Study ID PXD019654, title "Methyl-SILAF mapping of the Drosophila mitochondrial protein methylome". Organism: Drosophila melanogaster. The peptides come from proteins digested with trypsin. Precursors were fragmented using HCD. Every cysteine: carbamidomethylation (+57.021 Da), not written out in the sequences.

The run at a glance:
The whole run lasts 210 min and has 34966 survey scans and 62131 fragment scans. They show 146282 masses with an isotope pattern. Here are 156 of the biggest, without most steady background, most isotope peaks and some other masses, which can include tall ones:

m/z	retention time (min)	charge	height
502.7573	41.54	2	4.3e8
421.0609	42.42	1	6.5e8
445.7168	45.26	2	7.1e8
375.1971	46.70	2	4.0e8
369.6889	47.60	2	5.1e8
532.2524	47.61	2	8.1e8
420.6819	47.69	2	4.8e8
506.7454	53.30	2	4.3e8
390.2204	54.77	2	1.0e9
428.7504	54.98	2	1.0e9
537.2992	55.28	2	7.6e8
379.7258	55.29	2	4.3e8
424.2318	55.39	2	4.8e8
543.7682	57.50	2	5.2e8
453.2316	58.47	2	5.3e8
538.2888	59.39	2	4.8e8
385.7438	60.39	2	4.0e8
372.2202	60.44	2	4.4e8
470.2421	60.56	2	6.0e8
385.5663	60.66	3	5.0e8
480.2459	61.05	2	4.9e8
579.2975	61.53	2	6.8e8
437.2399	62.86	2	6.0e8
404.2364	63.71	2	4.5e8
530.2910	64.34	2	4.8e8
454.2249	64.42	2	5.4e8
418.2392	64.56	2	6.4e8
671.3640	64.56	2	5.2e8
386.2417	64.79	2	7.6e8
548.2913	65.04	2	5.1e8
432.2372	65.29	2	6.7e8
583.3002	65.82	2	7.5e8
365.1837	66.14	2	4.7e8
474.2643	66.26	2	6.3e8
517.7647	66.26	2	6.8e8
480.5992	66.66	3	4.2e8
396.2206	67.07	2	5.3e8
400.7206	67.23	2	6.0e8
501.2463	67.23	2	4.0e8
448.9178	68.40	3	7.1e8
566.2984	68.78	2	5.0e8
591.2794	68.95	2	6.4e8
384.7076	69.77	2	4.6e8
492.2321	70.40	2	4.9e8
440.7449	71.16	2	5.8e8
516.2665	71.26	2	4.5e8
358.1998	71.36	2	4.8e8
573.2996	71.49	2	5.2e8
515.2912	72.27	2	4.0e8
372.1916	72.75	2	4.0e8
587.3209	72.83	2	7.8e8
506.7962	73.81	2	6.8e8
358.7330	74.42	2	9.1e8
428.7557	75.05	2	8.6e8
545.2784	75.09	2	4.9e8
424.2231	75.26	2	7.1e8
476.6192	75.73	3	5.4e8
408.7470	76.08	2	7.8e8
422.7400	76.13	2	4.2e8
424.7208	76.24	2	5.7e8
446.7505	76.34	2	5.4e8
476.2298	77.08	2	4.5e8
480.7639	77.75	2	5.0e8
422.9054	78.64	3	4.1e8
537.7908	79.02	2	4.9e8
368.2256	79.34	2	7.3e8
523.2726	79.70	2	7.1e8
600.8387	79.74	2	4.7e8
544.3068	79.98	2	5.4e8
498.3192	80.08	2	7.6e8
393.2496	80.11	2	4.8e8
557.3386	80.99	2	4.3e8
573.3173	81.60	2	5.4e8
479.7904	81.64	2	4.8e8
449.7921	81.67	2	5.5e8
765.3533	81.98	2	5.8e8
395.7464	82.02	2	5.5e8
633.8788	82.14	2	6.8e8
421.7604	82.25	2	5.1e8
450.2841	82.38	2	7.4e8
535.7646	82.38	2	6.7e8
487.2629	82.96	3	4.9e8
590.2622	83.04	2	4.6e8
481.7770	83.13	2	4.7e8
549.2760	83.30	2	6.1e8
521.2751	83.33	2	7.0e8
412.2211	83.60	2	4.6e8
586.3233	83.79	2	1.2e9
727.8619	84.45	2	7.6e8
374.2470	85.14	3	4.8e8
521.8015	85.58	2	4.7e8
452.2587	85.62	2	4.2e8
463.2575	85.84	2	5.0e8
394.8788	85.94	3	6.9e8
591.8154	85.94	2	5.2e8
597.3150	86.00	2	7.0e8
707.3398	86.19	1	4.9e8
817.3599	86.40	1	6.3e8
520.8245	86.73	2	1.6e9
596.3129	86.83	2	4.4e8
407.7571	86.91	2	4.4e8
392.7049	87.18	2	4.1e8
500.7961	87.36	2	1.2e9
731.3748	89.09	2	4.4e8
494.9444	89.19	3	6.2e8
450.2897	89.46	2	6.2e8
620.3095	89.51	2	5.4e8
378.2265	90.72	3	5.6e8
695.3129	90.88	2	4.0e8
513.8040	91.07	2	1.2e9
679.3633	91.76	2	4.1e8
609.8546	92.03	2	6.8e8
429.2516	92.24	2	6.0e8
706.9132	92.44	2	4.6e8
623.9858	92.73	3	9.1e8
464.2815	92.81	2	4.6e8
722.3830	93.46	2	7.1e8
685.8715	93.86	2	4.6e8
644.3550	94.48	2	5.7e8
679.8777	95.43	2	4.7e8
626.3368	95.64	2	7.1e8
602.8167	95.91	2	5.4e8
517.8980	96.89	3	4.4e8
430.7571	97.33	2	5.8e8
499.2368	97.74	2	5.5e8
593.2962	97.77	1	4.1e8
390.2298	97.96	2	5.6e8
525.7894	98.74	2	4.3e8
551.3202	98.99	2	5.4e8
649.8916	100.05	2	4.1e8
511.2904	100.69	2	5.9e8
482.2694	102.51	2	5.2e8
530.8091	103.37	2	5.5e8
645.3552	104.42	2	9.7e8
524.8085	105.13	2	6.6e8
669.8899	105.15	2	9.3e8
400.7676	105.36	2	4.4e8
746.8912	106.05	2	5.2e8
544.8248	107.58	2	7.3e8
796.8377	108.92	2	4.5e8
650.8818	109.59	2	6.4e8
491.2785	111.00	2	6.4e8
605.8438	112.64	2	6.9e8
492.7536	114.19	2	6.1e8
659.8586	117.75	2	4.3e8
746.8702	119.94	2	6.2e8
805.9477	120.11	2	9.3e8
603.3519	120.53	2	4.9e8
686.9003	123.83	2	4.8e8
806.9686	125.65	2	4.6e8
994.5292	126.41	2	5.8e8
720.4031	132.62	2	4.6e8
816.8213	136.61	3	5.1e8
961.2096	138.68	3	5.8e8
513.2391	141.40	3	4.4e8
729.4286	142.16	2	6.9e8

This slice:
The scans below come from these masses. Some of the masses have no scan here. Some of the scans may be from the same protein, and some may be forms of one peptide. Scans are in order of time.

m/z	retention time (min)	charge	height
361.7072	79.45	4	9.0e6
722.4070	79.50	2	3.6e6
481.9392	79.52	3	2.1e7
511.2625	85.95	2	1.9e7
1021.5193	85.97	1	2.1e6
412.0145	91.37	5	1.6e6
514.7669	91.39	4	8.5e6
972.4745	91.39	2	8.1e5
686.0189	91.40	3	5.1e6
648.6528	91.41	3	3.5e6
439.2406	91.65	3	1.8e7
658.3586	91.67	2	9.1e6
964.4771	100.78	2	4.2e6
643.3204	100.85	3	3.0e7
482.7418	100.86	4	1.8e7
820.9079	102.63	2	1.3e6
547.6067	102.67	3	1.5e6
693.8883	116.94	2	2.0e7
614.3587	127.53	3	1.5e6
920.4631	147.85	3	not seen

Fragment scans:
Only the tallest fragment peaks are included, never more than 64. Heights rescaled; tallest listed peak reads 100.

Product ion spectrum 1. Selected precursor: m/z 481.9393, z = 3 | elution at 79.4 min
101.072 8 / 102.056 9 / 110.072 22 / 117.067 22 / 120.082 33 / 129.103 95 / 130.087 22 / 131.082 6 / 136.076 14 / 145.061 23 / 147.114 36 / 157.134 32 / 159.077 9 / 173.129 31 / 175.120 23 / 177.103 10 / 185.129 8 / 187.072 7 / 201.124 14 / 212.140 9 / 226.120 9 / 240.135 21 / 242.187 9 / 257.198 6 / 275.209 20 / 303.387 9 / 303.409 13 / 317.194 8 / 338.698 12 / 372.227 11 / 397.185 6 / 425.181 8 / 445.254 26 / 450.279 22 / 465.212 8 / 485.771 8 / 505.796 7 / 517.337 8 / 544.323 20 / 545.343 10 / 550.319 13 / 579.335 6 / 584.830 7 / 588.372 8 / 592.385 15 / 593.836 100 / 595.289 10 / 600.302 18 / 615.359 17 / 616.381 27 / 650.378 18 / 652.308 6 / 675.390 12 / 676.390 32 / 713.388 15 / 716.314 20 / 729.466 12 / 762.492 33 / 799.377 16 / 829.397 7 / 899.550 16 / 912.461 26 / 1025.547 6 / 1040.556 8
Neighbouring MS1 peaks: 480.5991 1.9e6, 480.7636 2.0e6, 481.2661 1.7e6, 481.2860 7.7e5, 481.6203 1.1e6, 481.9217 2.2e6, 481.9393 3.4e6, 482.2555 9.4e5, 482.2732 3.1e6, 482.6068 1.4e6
Peak annotations: imm E = 102.056 | imm H = 110.072 | a2 = 117.067 | imm F = 120.082 | y1-H2O = 129.103 | y1-NH3 = 130.087 | b2 = 145.061 | y1 = 147.114 | b3-H2O = 240.135 | y2-H2O = 257.198 | y2 = 275.209 | int SAEH = 425.181 | y8++ = 450.279 | y9-H2O++ = 505.796 | y10++ = 550.319 | y11-H2O++ = 584.830 | y5 = 592.385 | y11++ = 593.836 | y12++ = 650.378 | y7 = 762.492 | y8 = 899.550
Rank 1: GSISAEHGIGFLKK
Estimated confidence: 99%
Other possibilities: none in contention
Protein: D-2-hydroxyglutarate dehydrogenase, mitochondrial (CG3835, A0A0F6QCQ6)
Probably mixed in: KDVQEIIAAAQKK (3+, m/z 481.29): y5 = 545.343 | b5 = 600.302 | y6 = 616.381 | b6 = 713.388 | y7 = 729.466

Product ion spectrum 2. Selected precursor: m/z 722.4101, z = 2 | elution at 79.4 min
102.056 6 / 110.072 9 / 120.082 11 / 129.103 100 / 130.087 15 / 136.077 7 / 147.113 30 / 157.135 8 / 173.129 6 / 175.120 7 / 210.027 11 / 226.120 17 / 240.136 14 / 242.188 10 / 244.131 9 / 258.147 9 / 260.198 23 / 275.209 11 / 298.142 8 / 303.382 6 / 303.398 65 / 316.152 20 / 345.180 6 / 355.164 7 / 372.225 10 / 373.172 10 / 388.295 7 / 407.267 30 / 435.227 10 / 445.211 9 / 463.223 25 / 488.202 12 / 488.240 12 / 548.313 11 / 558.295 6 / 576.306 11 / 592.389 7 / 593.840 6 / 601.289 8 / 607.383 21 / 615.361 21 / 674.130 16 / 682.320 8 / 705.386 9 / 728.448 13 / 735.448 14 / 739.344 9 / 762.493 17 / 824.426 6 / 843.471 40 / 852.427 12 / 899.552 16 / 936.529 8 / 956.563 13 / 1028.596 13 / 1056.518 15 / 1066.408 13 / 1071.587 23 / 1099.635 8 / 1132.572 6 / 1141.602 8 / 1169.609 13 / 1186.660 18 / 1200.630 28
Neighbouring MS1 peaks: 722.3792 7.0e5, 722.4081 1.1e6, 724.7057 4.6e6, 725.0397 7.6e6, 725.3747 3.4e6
The same neutral mass as scan 1, at another charge and at about the same time. Shared peaks include scan 1's y1, y2, y5, y7, y8 and y11++.
Peak annotations: imm E = 102.056 | imm H = 110.072 | imm F = 120.082 | y1-H2O = 129.103 | y1-NH3 = 130.087 | y1 = 147.113 | b3-H2O = 240.136 | b3 = 258.147 | y2 = 275.209 | b4 = 345.180 | y3 = 388.295 | b12-H2O++ = 576.306 | y5 = 592.389 | y11++ = 593.840 | b7 = 682.320 | b8 = 739.344 | y7 = 762.493 | b9 = 852.427 | y8 = 899.552 | y9 = 1028.596 | b11 = 1056.518 | y10 = 1099.635 | a12 = 1141.602 | b12 = 1169.609 | y11 = 1186.660
Rank 1: GSISAEHGIGFLKK
Estimated confidence: 90%
Other possibilities: none in contention
Protein: D-2-hydroxyglutarate dehydrogenase, mitochondrial (CG3835, A0A0F6QCQ6)

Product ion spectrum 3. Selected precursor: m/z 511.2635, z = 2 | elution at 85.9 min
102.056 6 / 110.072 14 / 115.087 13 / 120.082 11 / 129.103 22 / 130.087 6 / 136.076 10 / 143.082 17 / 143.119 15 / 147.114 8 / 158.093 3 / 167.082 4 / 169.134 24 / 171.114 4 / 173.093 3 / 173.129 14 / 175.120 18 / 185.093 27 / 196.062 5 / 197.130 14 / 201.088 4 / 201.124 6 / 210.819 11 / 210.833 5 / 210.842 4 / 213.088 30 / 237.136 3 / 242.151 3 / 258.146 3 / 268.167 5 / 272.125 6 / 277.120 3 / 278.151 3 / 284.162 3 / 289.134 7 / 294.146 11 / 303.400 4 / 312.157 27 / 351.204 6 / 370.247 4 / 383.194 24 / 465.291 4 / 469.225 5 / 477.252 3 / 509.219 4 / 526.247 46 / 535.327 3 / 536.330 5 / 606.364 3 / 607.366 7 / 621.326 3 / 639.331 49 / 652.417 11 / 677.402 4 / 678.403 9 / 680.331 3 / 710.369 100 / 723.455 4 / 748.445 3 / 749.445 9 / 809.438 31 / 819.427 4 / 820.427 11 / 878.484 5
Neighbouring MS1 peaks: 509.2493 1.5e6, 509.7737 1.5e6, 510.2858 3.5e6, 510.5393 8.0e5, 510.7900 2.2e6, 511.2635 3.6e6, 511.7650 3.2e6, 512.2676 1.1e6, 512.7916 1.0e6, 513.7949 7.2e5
Peak annotations: imm Y = 136.076 | int VA-CO = 143.119 | y1-NH3 = 158.093 | int PV-CO = 169.134 | int VA = 171.114 | y1 = 175.120 | a2 = 185.093 | int PV = 197.130 | b2 = 213.088 | int AIG = 242.151 | int PVA = 268.167 | a3 = 284.162 | y2-NH3 = 289.134 | b3-H2O = 294.146 | b3 = 312.157 | b4 = 383.194 | y3 = 469.225 | y4-NH3 = 509.219 | y4 = 526.247 | y5 = 639.331 | y6 = 710.369 | y7 = 809.438
Rank 1: DPVAIGYMR
Estimated confidence: 99%
Other possibilities: none in contention
Protein: D-2-hydroxyglutarate dehydrogenase, mitochondrial (CG3835, A0A0F6QCQ6)
Probably mixed in: AAEAAAALGFK (2+, m/z 510.28): b2 = 143.082 | y1 = 147.114 | b3 = 272.125 | y3 = 351.204 | y5 = 535.327 | y6 = 606.364 | y7 = 677.402

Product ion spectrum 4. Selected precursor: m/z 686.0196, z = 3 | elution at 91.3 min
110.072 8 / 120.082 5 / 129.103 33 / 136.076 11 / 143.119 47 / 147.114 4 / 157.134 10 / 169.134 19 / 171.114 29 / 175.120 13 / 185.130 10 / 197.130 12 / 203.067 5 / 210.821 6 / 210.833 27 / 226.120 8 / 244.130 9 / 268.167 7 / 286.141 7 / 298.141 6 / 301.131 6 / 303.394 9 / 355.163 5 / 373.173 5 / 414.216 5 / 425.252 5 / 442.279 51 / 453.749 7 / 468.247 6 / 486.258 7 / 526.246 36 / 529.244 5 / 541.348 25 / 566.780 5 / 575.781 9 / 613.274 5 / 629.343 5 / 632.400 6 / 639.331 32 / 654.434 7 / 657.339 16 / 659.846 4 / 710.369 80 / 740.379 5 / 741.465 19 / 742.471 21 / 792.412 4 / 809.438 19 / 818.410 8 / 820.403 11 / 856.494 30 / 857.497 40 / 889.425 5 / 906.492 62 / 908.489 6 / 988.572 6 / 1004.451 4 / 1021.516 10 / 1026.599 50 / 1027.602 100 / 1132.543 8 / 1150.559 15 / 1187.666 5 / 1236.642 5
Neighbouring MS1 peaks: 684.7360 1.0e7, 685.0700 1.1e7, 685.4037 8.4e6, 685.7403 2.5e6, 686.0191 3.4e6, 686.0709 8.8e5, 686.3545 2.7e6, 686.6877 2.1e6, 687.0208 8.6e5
Compared with scan 3, this peptide measures about 1034.52 Da heavier. Recurring here: that scan's y1, y4, y5, y6 and y7.
Peak annotations: imm H = 110.072 | imm Y = 136.076 | y1 = 175.120 | b2-H2O = 226.120 | b2 = 244.130 | int PVA = 268.167 | int YLH = 414.216 | y8++ = 453.749 | y4 = 526.246 | int DYLH = 529.244 | b9-H2O++ = 566.780 | b9++ = 575.781 | a5 = 629.343 | y5 = 639.331 | b5 = 657.339 | y6 = 710.369 | y7-NH3 = 792.412 | y7 = 809.438 | b6 = 820.403 | b7-H2O = 889.425 | y8 = 906.492 | y9 = 1021.516 | b9-H2O = 1132.543 | b9 = 1150.559 | y11 = 1236.642
Rank 1: KDYLHYSKDPVAIGYMR
Estimated confidence: 99%
Other possibilities: none in contention
Protein: D-2-hydroxyglutarate dehydrogenase, mitochondrial (CG3835, A0A0F6QCQ6)

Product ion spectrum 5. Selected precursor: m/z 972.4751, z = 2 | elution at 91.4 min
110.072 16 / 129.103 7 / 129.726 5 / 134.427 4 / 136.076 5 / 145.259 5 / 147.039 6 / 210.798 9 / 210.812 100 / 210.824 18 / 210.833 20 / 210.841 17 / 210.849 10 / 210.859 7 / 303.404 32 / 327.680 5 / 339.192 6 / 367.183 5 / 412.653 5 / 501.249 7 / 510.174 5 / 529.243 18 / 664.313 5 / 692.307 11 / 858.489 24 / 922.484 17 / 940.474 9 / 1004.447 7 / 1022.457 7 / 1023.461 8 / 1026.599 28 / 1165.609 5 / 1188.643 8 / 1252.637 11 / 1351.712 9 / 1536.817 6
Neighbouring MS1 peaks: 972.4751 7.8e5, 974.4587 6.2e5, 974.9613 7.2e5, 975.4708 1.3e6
Peak annotations: imm H = 110.072 | imm Y = 136.076 | a4 = 501.249 | b4 = 529.243 | a5 = 664.313 | b5 = 692.307 | y8-CH4SO = 858.489 | y8 = 922.484 | parent-CH4SO++ = 940.474 | b8-H2O = 1004.447 | b8 = 1022.457 | b8 13C = 1023.461 | y10 = 1165.609 | y11-CH4SO = 1188.643 | y11 = 1252.637 | y12-CH4SO = 1351.712
Rank 1: DYLHYSKDPVAIGYM[Oxidation]R
Estimated confidence: 90%
Other possibilities: none in contention
Protein: D-2-hydroxyglutarate dehydrogenase, mitochondrial (CG3835, A0A0F6QCQ6)

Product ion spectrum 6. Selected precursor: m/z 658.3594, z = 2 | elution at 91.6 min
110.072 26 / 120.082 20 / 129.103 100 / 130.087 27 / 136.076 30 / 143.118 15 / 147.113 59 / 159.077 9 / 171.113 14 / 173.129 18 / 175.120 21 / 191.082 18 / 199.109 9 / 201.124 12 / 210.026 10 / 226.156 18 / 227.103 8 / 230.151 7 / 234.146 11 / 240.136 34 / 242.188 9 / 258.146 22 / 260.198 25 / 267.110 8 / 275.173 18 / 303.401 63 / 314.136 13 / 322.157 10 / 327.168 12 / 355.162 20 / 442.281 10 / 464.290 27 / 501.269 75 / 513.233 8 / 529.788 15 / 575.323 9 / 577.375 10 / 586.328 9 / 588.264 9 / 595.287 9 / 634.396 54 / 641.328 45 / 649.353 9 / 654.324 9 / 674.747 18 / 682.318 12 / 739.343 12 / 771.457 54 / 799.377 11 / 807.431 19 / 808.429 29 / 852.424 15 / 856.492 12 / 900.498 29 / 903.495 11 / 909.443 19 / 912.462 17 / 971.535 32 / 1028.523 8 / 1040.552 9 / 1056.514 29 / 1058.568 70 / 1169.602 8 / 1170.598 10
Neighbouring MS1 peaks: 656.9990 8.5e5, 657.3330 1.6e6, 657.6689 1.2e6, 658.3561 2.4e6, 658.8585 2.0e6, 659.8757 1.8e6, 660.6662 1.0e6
Compared with scan 1, this peptide measures about 128.09 Da lighter. Recurring here: scan 1's y1. Moved by the same mass, divided by the ion's charge: scan 1's y5 to 464.290 (y4 here), y7 to 634.396 (y6 here), y8 to 771.457 (y7 here), y11++ to 529.788 (y10++ here), y12++ to 586.328 (y11++ here).
Peak annotations: imm H = 110.072 | imm F = 120.082 | y1-H2O = 129.103 | y1-NH3 = 130.087 | int GI-CO = 143.118 | y1 = 147.113 | int SA = 159.077 | int GI = 171.113 | int SI-CO = 173.129 | int SI = 201.124 | a3 = 230.151 | b3-H2O = 240.136 | y2-H2O = 242.188 | b3 = 258.146 | y2 = 260.198 | int EH = 267.110 | b4-H2O = 327.168 | y4 = 464.290 | y10++ = 529.788 | y5 = 577.375 | y11++ = 586.328 | y6 = 634.396 | parent-H2O++ = 649.353 | a7 = 654.324 | b7 = 682.318 | b8 = 739.343 | y7 = 771.457 | b9 = 852.424 | y8 = 900.498 | b10 = 909.443 | y9 = 971.535 | a11 = 1028.523 | y10-H2O = 1040.552 | b11 = 1056.514 | y10 = 1058.568 | b12 = 1169.602 | b12 13C = 1170.598
Rank 1: GSISAEHGIGFLK
Estimated confidence: 99%
Other possibilities: none in contention
Protein: D-2-hydroxyglutarate dehydrogenase, mitochondrial (CG3835, A0A0F6QCQ6)

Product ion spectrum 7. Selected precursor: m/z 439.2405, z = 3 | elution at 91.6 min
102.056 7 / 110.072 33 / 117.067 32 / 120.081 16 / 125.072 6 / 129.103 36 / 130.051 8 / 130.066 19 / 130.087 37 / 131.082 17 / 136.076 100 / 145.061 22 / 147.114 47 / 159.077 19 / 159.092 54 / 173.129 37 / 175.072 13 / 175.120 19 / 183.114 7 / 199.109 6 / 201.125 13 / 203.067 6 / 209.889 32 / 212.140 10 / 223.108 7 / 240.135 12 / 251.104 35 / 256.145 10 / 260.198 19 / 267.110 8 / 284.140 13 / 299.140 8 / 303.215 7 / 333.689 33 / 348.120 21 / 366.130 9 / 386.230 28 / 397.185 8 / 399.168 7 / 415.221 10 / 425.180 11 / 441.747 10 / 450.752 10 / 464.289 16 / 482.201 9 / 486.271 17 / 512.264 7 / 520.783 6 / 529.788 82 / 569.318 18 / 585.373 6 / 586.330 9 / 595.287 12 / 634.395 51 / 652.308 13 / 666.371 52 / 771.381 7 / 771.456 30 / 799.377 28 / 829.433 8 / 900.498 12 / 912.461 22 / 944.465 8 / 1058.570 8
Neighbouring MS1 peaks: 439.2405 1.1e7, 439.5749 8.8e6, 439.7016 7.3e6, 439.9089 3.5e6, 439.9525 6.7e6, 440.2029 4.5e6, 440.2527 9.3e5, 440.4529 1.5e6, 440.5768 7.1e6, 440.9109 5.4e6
Same neutral mass as scan 6, at another charge and at about the same time. Recurring here: that scan's y2, y4, y6, y7, y8, y10, y10++ and y11++.
Peak annotations: imm E = 102.056 | imm H = 110.072 | a2 = 117.067 | imm F = 120.081 | y1-H2O = 129.103 | y1-NH3 = 130.087 | b2 = 145.061 | y1 = 147.114 | b3-H2O = 240.135 | y2 = 260.198 | y7++ = 386.230 | int SAEH = 425.180 | y8-H2O++ = 441.747 | y8++ = 450.752 | y4 = 464.289 | y9++ = 486.271 | y10-H2O++ = 520.783 | y10++ = 529.788 | y11++ = 586.330 | y6 = 634.395 | y7 = 771.456 | y8 = 900.498 | y10 = 1058.570
Rank 1: GSISAEHGIGFLK
Estimated confidence: 99%
Other possibilities: none in contention
Protein: D-2-hydroxyglutarate dehydrogenase, mitochondrial (CG3835, A0A0F6QCQ6)
Probably mixed in: DSYYPWDYPEHKR (4+, m/z 439.70): y1 = 175.120 | b2 = 203.067 | y2 = 303.215 | b3 = 366.130 | y4 = 569.318 | y5 = 666.371 | y6 = 829.433 | y7 = 944.465

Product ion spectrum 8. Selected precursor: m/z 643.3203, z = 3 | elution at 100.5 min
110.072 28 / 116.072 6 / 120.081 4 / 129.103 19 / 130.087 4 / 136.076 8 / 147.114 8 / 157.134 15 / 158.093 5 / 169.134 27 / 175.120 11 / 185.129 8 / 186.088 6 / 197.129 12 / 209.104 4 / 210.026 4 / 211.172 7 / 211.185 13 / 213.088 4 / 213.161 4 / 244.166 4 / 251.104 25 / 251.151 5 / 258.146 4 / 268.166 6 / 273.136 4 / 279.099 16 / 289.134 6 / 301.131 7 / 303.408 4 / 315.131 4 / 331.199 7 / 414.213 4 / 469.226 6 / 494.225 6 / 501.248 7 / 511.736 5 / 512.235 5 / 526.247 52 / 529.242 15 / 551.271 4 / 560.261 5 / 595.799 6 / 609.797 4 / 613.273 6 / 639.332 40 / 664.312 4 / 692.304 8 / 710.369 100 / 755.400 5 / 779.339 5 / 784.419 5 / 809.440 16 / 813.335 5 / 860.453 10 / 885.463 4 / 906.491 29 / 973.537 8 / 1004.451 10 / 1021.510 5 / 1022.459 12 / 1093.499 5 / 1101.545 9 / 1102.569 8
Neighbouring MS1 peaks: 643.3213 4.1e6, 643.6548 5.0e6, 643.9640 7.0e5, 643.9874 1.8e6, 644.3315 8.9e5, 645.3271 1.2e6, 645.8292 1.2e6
Relative to scan 5, this peptide measures about 16.00 Da lighter. Recurring here: scan 5's b4, b5 and b8. Shifted by that mass: that scan's y8 to 906.491.
Peak annotations: imm H = 110.072 | imm Y = 136.076 | int AI-CO = 157.134 | y1-NH3 = 158.093 | int PV-CO = 169.134 | y1 = 175.120 | int AI = 185.129 | int PV = 197.129 | int DP = 213.088 | a2 = 251.104 | int LH = 251.151 | int PVA = 268.166 | int HY-CO = 273.136 | b2 = 279.099 | y2-NH3 = 289.134 | int HY = 301.131 | int YLH = 414.213 | y3 = 469.226 | int YSKD = 494.225 | a4 = 501.248 | b8++ = 511.736 | b8++ 13C = 512.235 | y4 = 526.247 | b4 = 529.242 | b9++ = 560.261 | b10++ = 609.797 | y5 = 639.332 | a5 = 664.312 | b5 = 692.304 | y6 = 710.369 | b6 = 779.339 | y7 = 809.440 | y8 = 906.491 | b8-H2O = 1004.451 | y9 = 1021.510 | b8 = 1022.459
Rank 1: DYLHYSKDPVAIGYMR
Estimated confidence: 99%
Other possibilities: none in contention
Protein: D-2-hydroxyglutarate dehydrogenase, mitochondrial (CG3835, A0A0F6QCQ6)

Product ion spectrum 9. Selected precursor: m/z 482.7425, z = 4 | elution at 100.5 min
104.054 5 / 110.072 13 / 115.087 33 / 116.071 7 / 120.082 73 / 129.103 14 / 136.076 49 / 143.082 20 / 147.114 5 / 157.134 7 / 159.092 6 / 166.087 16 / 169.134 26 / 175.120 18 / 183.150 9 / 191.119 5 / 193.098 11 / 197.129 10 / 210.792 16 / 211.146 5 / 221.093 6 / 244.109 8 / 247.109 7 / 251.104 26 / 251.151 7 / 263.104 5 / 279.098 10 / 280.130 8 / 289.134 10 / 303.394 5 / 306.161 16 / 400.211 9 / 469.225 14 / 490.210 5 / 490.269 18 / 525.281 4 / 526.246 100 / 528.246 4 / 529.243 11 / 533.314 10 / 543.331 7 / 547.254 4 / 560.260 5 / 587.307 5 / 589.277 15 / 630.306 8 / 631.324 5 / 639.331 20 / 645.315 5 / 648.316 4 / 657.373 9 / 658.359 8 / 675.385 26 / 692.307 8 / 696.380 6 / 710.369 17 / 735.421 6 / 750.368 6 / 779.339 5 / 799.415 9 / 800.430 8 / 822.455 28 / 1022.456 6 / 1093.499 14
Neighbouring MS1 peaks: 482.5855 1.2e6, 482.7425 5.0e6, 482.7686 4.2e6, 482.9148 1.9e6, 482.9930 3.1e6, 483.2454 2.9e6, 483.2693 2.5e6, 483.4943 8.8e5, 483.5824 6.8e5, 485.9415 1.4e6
Same neutral mass as scan 8, in a different charge state and at about the same time. Recurring here: that scan's b6, b8, b9++, y1, y3, y4, y5 and y6.
Peak annotations: imm M = 104.054 | imm H = 110.072 | imm Y = 136.076 | y1 = 175.120 | a2 = 251.104 | b2 = 279.098 | y2-NH3 = 289.134 | y2 = 306.161 | y3 = 469.225 | y4 = 526.246 | b4 = 529.243 | b9++ = 560.260 | y5 = 639.331 | b11++ = 645.315 | b5 = 692.307 | y6 = 710.369 | b6 = 779.339 | b8 = 1022.456
Rank 1: DYLHYSKDPVAIGYMR
Estimated confidence: 99%
Other possibilities: none in contention
Protein: D-2-hydroxyglutarate dehydrogenase, mitochondrial (CG3835, A0A0F6QCQ6)

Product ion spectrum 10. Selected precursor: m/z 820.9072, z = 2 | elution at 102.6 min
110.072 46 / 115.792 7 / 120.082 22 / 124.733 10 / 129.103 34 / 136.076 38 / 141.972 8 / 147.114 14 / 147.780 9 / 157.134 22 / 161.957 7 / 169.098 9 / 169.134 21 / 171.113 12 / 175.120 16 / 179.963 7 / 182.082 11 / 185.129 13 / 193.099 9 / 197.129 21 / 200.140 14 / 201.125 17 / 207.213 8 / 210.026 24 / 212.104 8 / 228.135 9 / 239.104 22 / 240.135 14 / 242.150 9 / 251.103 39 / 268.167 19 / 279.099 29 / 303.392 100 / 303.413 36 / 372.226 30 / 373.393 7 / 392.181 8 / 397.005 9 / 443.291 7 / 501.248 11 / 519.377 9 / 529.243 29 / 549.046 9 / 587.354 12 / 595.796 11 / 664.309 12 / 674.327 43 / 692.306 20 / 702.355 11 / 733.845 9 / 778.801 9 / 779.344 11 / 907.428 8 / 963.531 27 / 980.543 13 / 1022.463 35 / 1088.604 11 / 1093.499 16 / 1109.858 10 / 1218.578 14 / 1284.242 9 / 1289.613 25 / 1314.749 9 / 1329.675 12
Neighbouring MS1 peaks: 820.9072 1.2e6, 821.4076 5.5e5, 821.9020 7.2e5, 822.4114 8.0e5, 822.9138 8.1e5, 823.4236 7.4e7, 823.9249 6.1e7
Against scan 8, the neutral mass is about 287.14 Da lighter. Recurring here: that scan's b2, b4, b5, b6 and b8. Shifted by that mass: that scan's y3 to 182.082 (y1 here), y4 to 239.104 (y2 here).
Peak annotations: imm H = 110.072 | imm Y = 136.076 | y1 = 182.082 | y2 = 239.104 | int AIG = 242.150 | a2 = 251.103 | int PVA = 268.167 | b2 = 279.099 | b3 = 392.181 | a4 = 501.248 | b4 = 529.243 | a5 = 664.309 | b5 = 692.306 | b6 = 779.344 | b7 = 907.428 | b8 = 1022.463 | b10 = 1218.578 | b11 = 1289.613
Rank 1: DYLHYSKDPVAIGY
Estimated confidence: 99%
Other possibilities: none in contention
Protein: D-2-hydroxyglutarate dehydrogenase, mitochondrial (CG3835, A0A0F6QCQ6)

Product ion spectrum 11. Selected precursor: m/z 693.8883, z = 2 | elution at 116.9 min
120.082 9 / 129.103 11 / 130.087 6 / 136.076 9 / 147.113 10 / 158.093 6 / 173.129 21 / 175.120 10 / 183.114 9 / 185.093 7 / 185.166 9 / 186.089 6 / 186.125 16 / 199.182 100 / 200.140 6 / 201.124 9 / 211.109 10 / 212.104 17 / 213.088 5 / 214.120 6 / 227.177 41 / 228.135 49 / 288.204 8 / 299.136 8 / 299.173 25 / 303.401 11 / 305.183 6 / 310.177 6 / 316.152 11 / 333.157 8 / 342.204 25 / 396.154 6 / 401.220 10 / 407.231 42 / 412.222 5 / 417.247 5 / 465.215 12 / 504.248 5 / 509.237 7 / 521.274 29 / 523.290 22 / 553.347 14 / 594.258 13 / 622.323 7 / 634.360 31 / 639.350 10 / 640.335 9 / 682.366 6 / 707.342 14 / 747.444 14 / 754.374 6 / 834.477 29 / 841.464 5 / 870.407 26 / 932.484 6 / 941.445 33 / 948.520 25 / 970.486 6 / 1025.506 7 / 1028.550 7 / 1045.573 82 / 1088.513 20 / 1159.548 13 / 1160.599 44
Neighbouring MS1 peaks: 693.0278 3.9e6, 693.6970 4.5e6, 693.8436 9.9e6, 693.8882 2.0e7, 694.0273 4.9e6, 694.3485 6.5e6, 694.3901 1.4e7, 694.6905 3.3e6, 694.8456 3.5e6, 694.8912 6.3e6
Peak annotations: y1-H2O = 129.103 | y1-NH3 = 130.087 | imm Y = 136.076 | y1 = 147.113 | int SI-CO = 173.129 | int SI-H2O = 183.114 | int DP-CO = 185.093 | a2 = 199.182 | int LN-CO = 200.140 | int SI = 201.124 | int PN = 212.104 | int DP = 213.088 | b2 = 227.177 | int LN = 228.135 | int PNS = 299.136 | y2 = 310.177 | b3 = 342.204 | y3 = 407.231 | int PNSI = 412.222 | y4-NH3 = 504.248 | y4 = 521.274 | y9++ = 523.290 | b6-H2O = 622.323 | y5 = 634.360 | int PNSILN = 639.350 | b6 = 640.335 | y6 = 747.444 | y7 = 834.477 | y8 = 948.520 | y9-NH3 = 1028.550 | y9 = 1045.573 | y10 = 1160.599
Rank 1: LLDPNSILNPYK
Estimated confidence: 99%
Other possibilities: none in contention
Protein: D-2-hydroxyglutarate dehydrogenase, mitochondrial (CG3835, A0A0F6QCQ6)

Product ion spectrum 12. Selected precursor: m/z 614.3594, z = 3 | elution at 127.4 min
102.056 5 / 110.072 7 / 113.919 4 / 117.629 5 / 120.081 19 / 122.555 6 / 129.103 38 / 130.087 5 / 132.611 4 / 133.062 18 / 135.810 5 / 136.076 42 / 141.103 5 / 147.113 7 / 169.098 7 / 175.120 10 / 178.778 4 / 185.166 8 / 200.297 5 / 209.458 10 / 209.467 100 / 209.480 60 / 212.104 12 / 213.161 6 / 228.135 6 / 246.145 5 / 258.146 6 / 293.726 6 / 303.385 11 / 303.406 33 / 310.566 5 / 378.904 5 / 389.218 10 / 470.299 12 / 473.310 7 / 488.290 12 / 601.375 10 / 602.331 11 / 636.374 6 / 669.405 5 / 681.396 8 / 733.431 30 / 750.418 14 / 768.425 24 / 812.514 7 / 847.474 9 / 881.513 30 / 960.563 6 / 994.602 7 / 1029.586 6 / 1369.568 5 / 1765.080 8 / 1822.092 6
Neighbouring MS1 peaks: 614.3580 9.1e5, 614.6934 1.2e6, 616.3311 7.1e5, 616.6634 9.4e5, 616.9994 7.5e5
Peak annotations: y1 = 133.062 | imm Y = 136.076 | y2-H2O = 228.135 | y2 = 246.145 | int PYK = 389.218 | b4 = 470.299 | y4 = 473.310 | int PYKV = 488.290 | int PYKVL = 601.375 | y5 = 636.374 | b6 = 681.396 | y6 = 733.431 | b7-H2O = 750.418 | b7 = 768.425 | y7 = 847.474 | b8 = 881.513 | y8 = 960.563 | b9 = 994.602
Rank 1: KLLDPNSILNPYKVLN
Estimated confidence: 99%
Other possibilities: none in contention
Protein: D-2-hydroxyglutarate dehydrogenase, mitochondrial (CG3835, A0A0F6QCQ6)

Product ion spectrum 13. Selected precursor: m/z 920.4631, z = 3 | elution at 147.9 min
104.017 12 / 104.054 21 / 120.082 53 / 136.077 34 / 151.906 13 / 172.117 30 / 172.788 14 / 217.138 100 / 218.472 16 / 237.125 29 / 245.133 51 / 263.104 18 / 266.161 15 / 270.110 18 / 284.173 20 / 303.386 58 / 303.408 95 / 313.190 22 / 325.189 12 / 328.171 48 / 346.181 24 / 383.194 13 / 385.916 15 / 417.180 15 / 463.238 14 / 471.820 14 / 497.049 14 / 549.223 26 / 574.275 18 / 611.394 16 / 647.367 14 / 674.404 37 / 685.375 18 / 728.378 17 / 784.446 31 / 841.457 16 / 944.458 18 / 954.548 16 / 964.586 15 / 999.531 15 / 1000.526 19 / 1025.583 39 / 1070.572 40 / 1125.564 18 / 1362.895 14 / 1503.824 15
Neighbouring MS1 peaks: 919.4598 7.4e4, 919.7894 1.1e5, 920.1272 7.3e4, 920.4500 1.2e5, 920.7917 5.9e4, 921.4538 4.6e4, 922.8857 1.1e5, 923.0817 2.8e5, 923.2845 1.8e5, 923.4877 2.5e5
Peak annotations: none made
Rank 1: unidentified

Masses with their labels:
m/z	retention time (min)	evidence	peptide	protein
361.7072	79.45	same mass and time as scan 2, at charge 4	GSISAEHGIGFLKK	D-2-hydroxyglutarate dehydrogenase, mitochondrial (A0A0F6QCQ6)
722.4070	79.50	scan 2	GSISAEHGIGFLKK	D-2-hydroxyglutarate dehydrogenase, mitochondrial (A0A0F6QCQ6)
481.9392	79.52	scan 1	GSISAEHGIGFLKK	D-2-hydroxyglutarate dehydrogenase, mitochondrial (A0A0F6QCQ6)
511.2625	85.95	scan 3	DPVAIGYMR	D-2-hydroxyglutarate dehydrogenase, mitochondrial (A0A0F6QCQ6)
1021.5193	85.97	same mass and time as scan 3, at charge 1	DPVAIGYMR	D-2-hydroxyglutarate dehydrogenase, mitochondrial (A0A0F6QCQ6)
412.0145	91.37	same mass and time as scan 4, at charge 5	KDYLHYSKDPVAIGYMR	D-2-hydroxyglutarate dehydrogenase, mitochondrial (A0A0F6QCQ6)
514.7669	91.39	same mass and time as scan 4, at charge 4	KDYLHYSKDPVAIGYMR	D-2-hydroxyglutarate dehydrogenase, mitochondrial (A0A0F6QCQ6)
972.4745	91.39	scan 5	DYLHYSKDPVAIGYM[Oxidation]R	D-2-hydroxyglutarate dehydrogenase, mitochondrial (A0A0F6QCQ6)
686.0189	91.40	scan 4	KDYLHYSKDPVAIGYMR	D-2-hydroxyglutarate dehydrogenase, mitochondrial (A0A0F6QCQ6)
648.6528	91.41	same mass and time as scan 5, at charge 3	DYLHYSKDPVAIGYM[Oxidation]R	D-2-hydroxyglutarate dehydrogenase, mitochondrial (A0A0F6QCQ6)
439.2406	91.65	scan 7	GSISAEHGIGFLK	D-2-hydroxyglutarate dehydrogenase, mitochondrial (A0A0F6QCQ6)
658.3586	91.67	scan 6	GSISAEHGIGFLK	D-2-hydroxyglutarate dehydrogenase, mitochondrial (A0A0F6QCQ6)
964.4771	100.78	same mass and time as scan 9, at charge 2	DYLHYSKDPVAIGYMR	D-2-hydroxyglutarate dehydrogenase, mitochondrial (A0A0F6QCQ6)
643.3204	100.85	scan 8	DYLHYSKDPVAIGYMR	D-2-hydroxyglutarate dehydrogenase, mitochondrial (A0A0F6QCQ6)
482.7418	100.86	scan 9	DYLHYSKDPVAIGYMR	D-2-hydroxyglutarate dehydrogenase, mitochondrial (A0A0F6QCQ6)
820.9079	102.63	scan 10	DYLHYSKDPVAIGY	D-2-hydroxyglutarate dehydrogenase, mitochondrial (A0A0F6QCQ6)
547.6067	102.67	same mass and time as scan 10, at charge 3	DYLHYSKDPVAIGY	D-2-hydroxyglutarate dehydrogenase, mitochondrial (A0A0F6QCQ6)
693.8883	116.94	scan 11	LLDPNSILNPYK	D-2-hydroxyglutarate dehydrogenase, mitochondrial (A0A0F6QCQ6)
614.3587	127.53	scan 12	KLLDPNSILNPYKVLN	D-2-hydroxyglutarate dehydrogenase, mitochondrial (A0A0F6QCQ6)
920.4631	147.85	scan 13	no label	-

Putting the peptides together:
- Scans 1, 2, 3, 4, 5, 6, 7, 8, 9, 10, 11 and 12: 8 peptides of D-2-hydroxyglutarate dehydrogenase, mitochondrial (CG3835, A0A0F6QCQ6). These scans cover residues 485-514 and 518-533 of its 533 residues.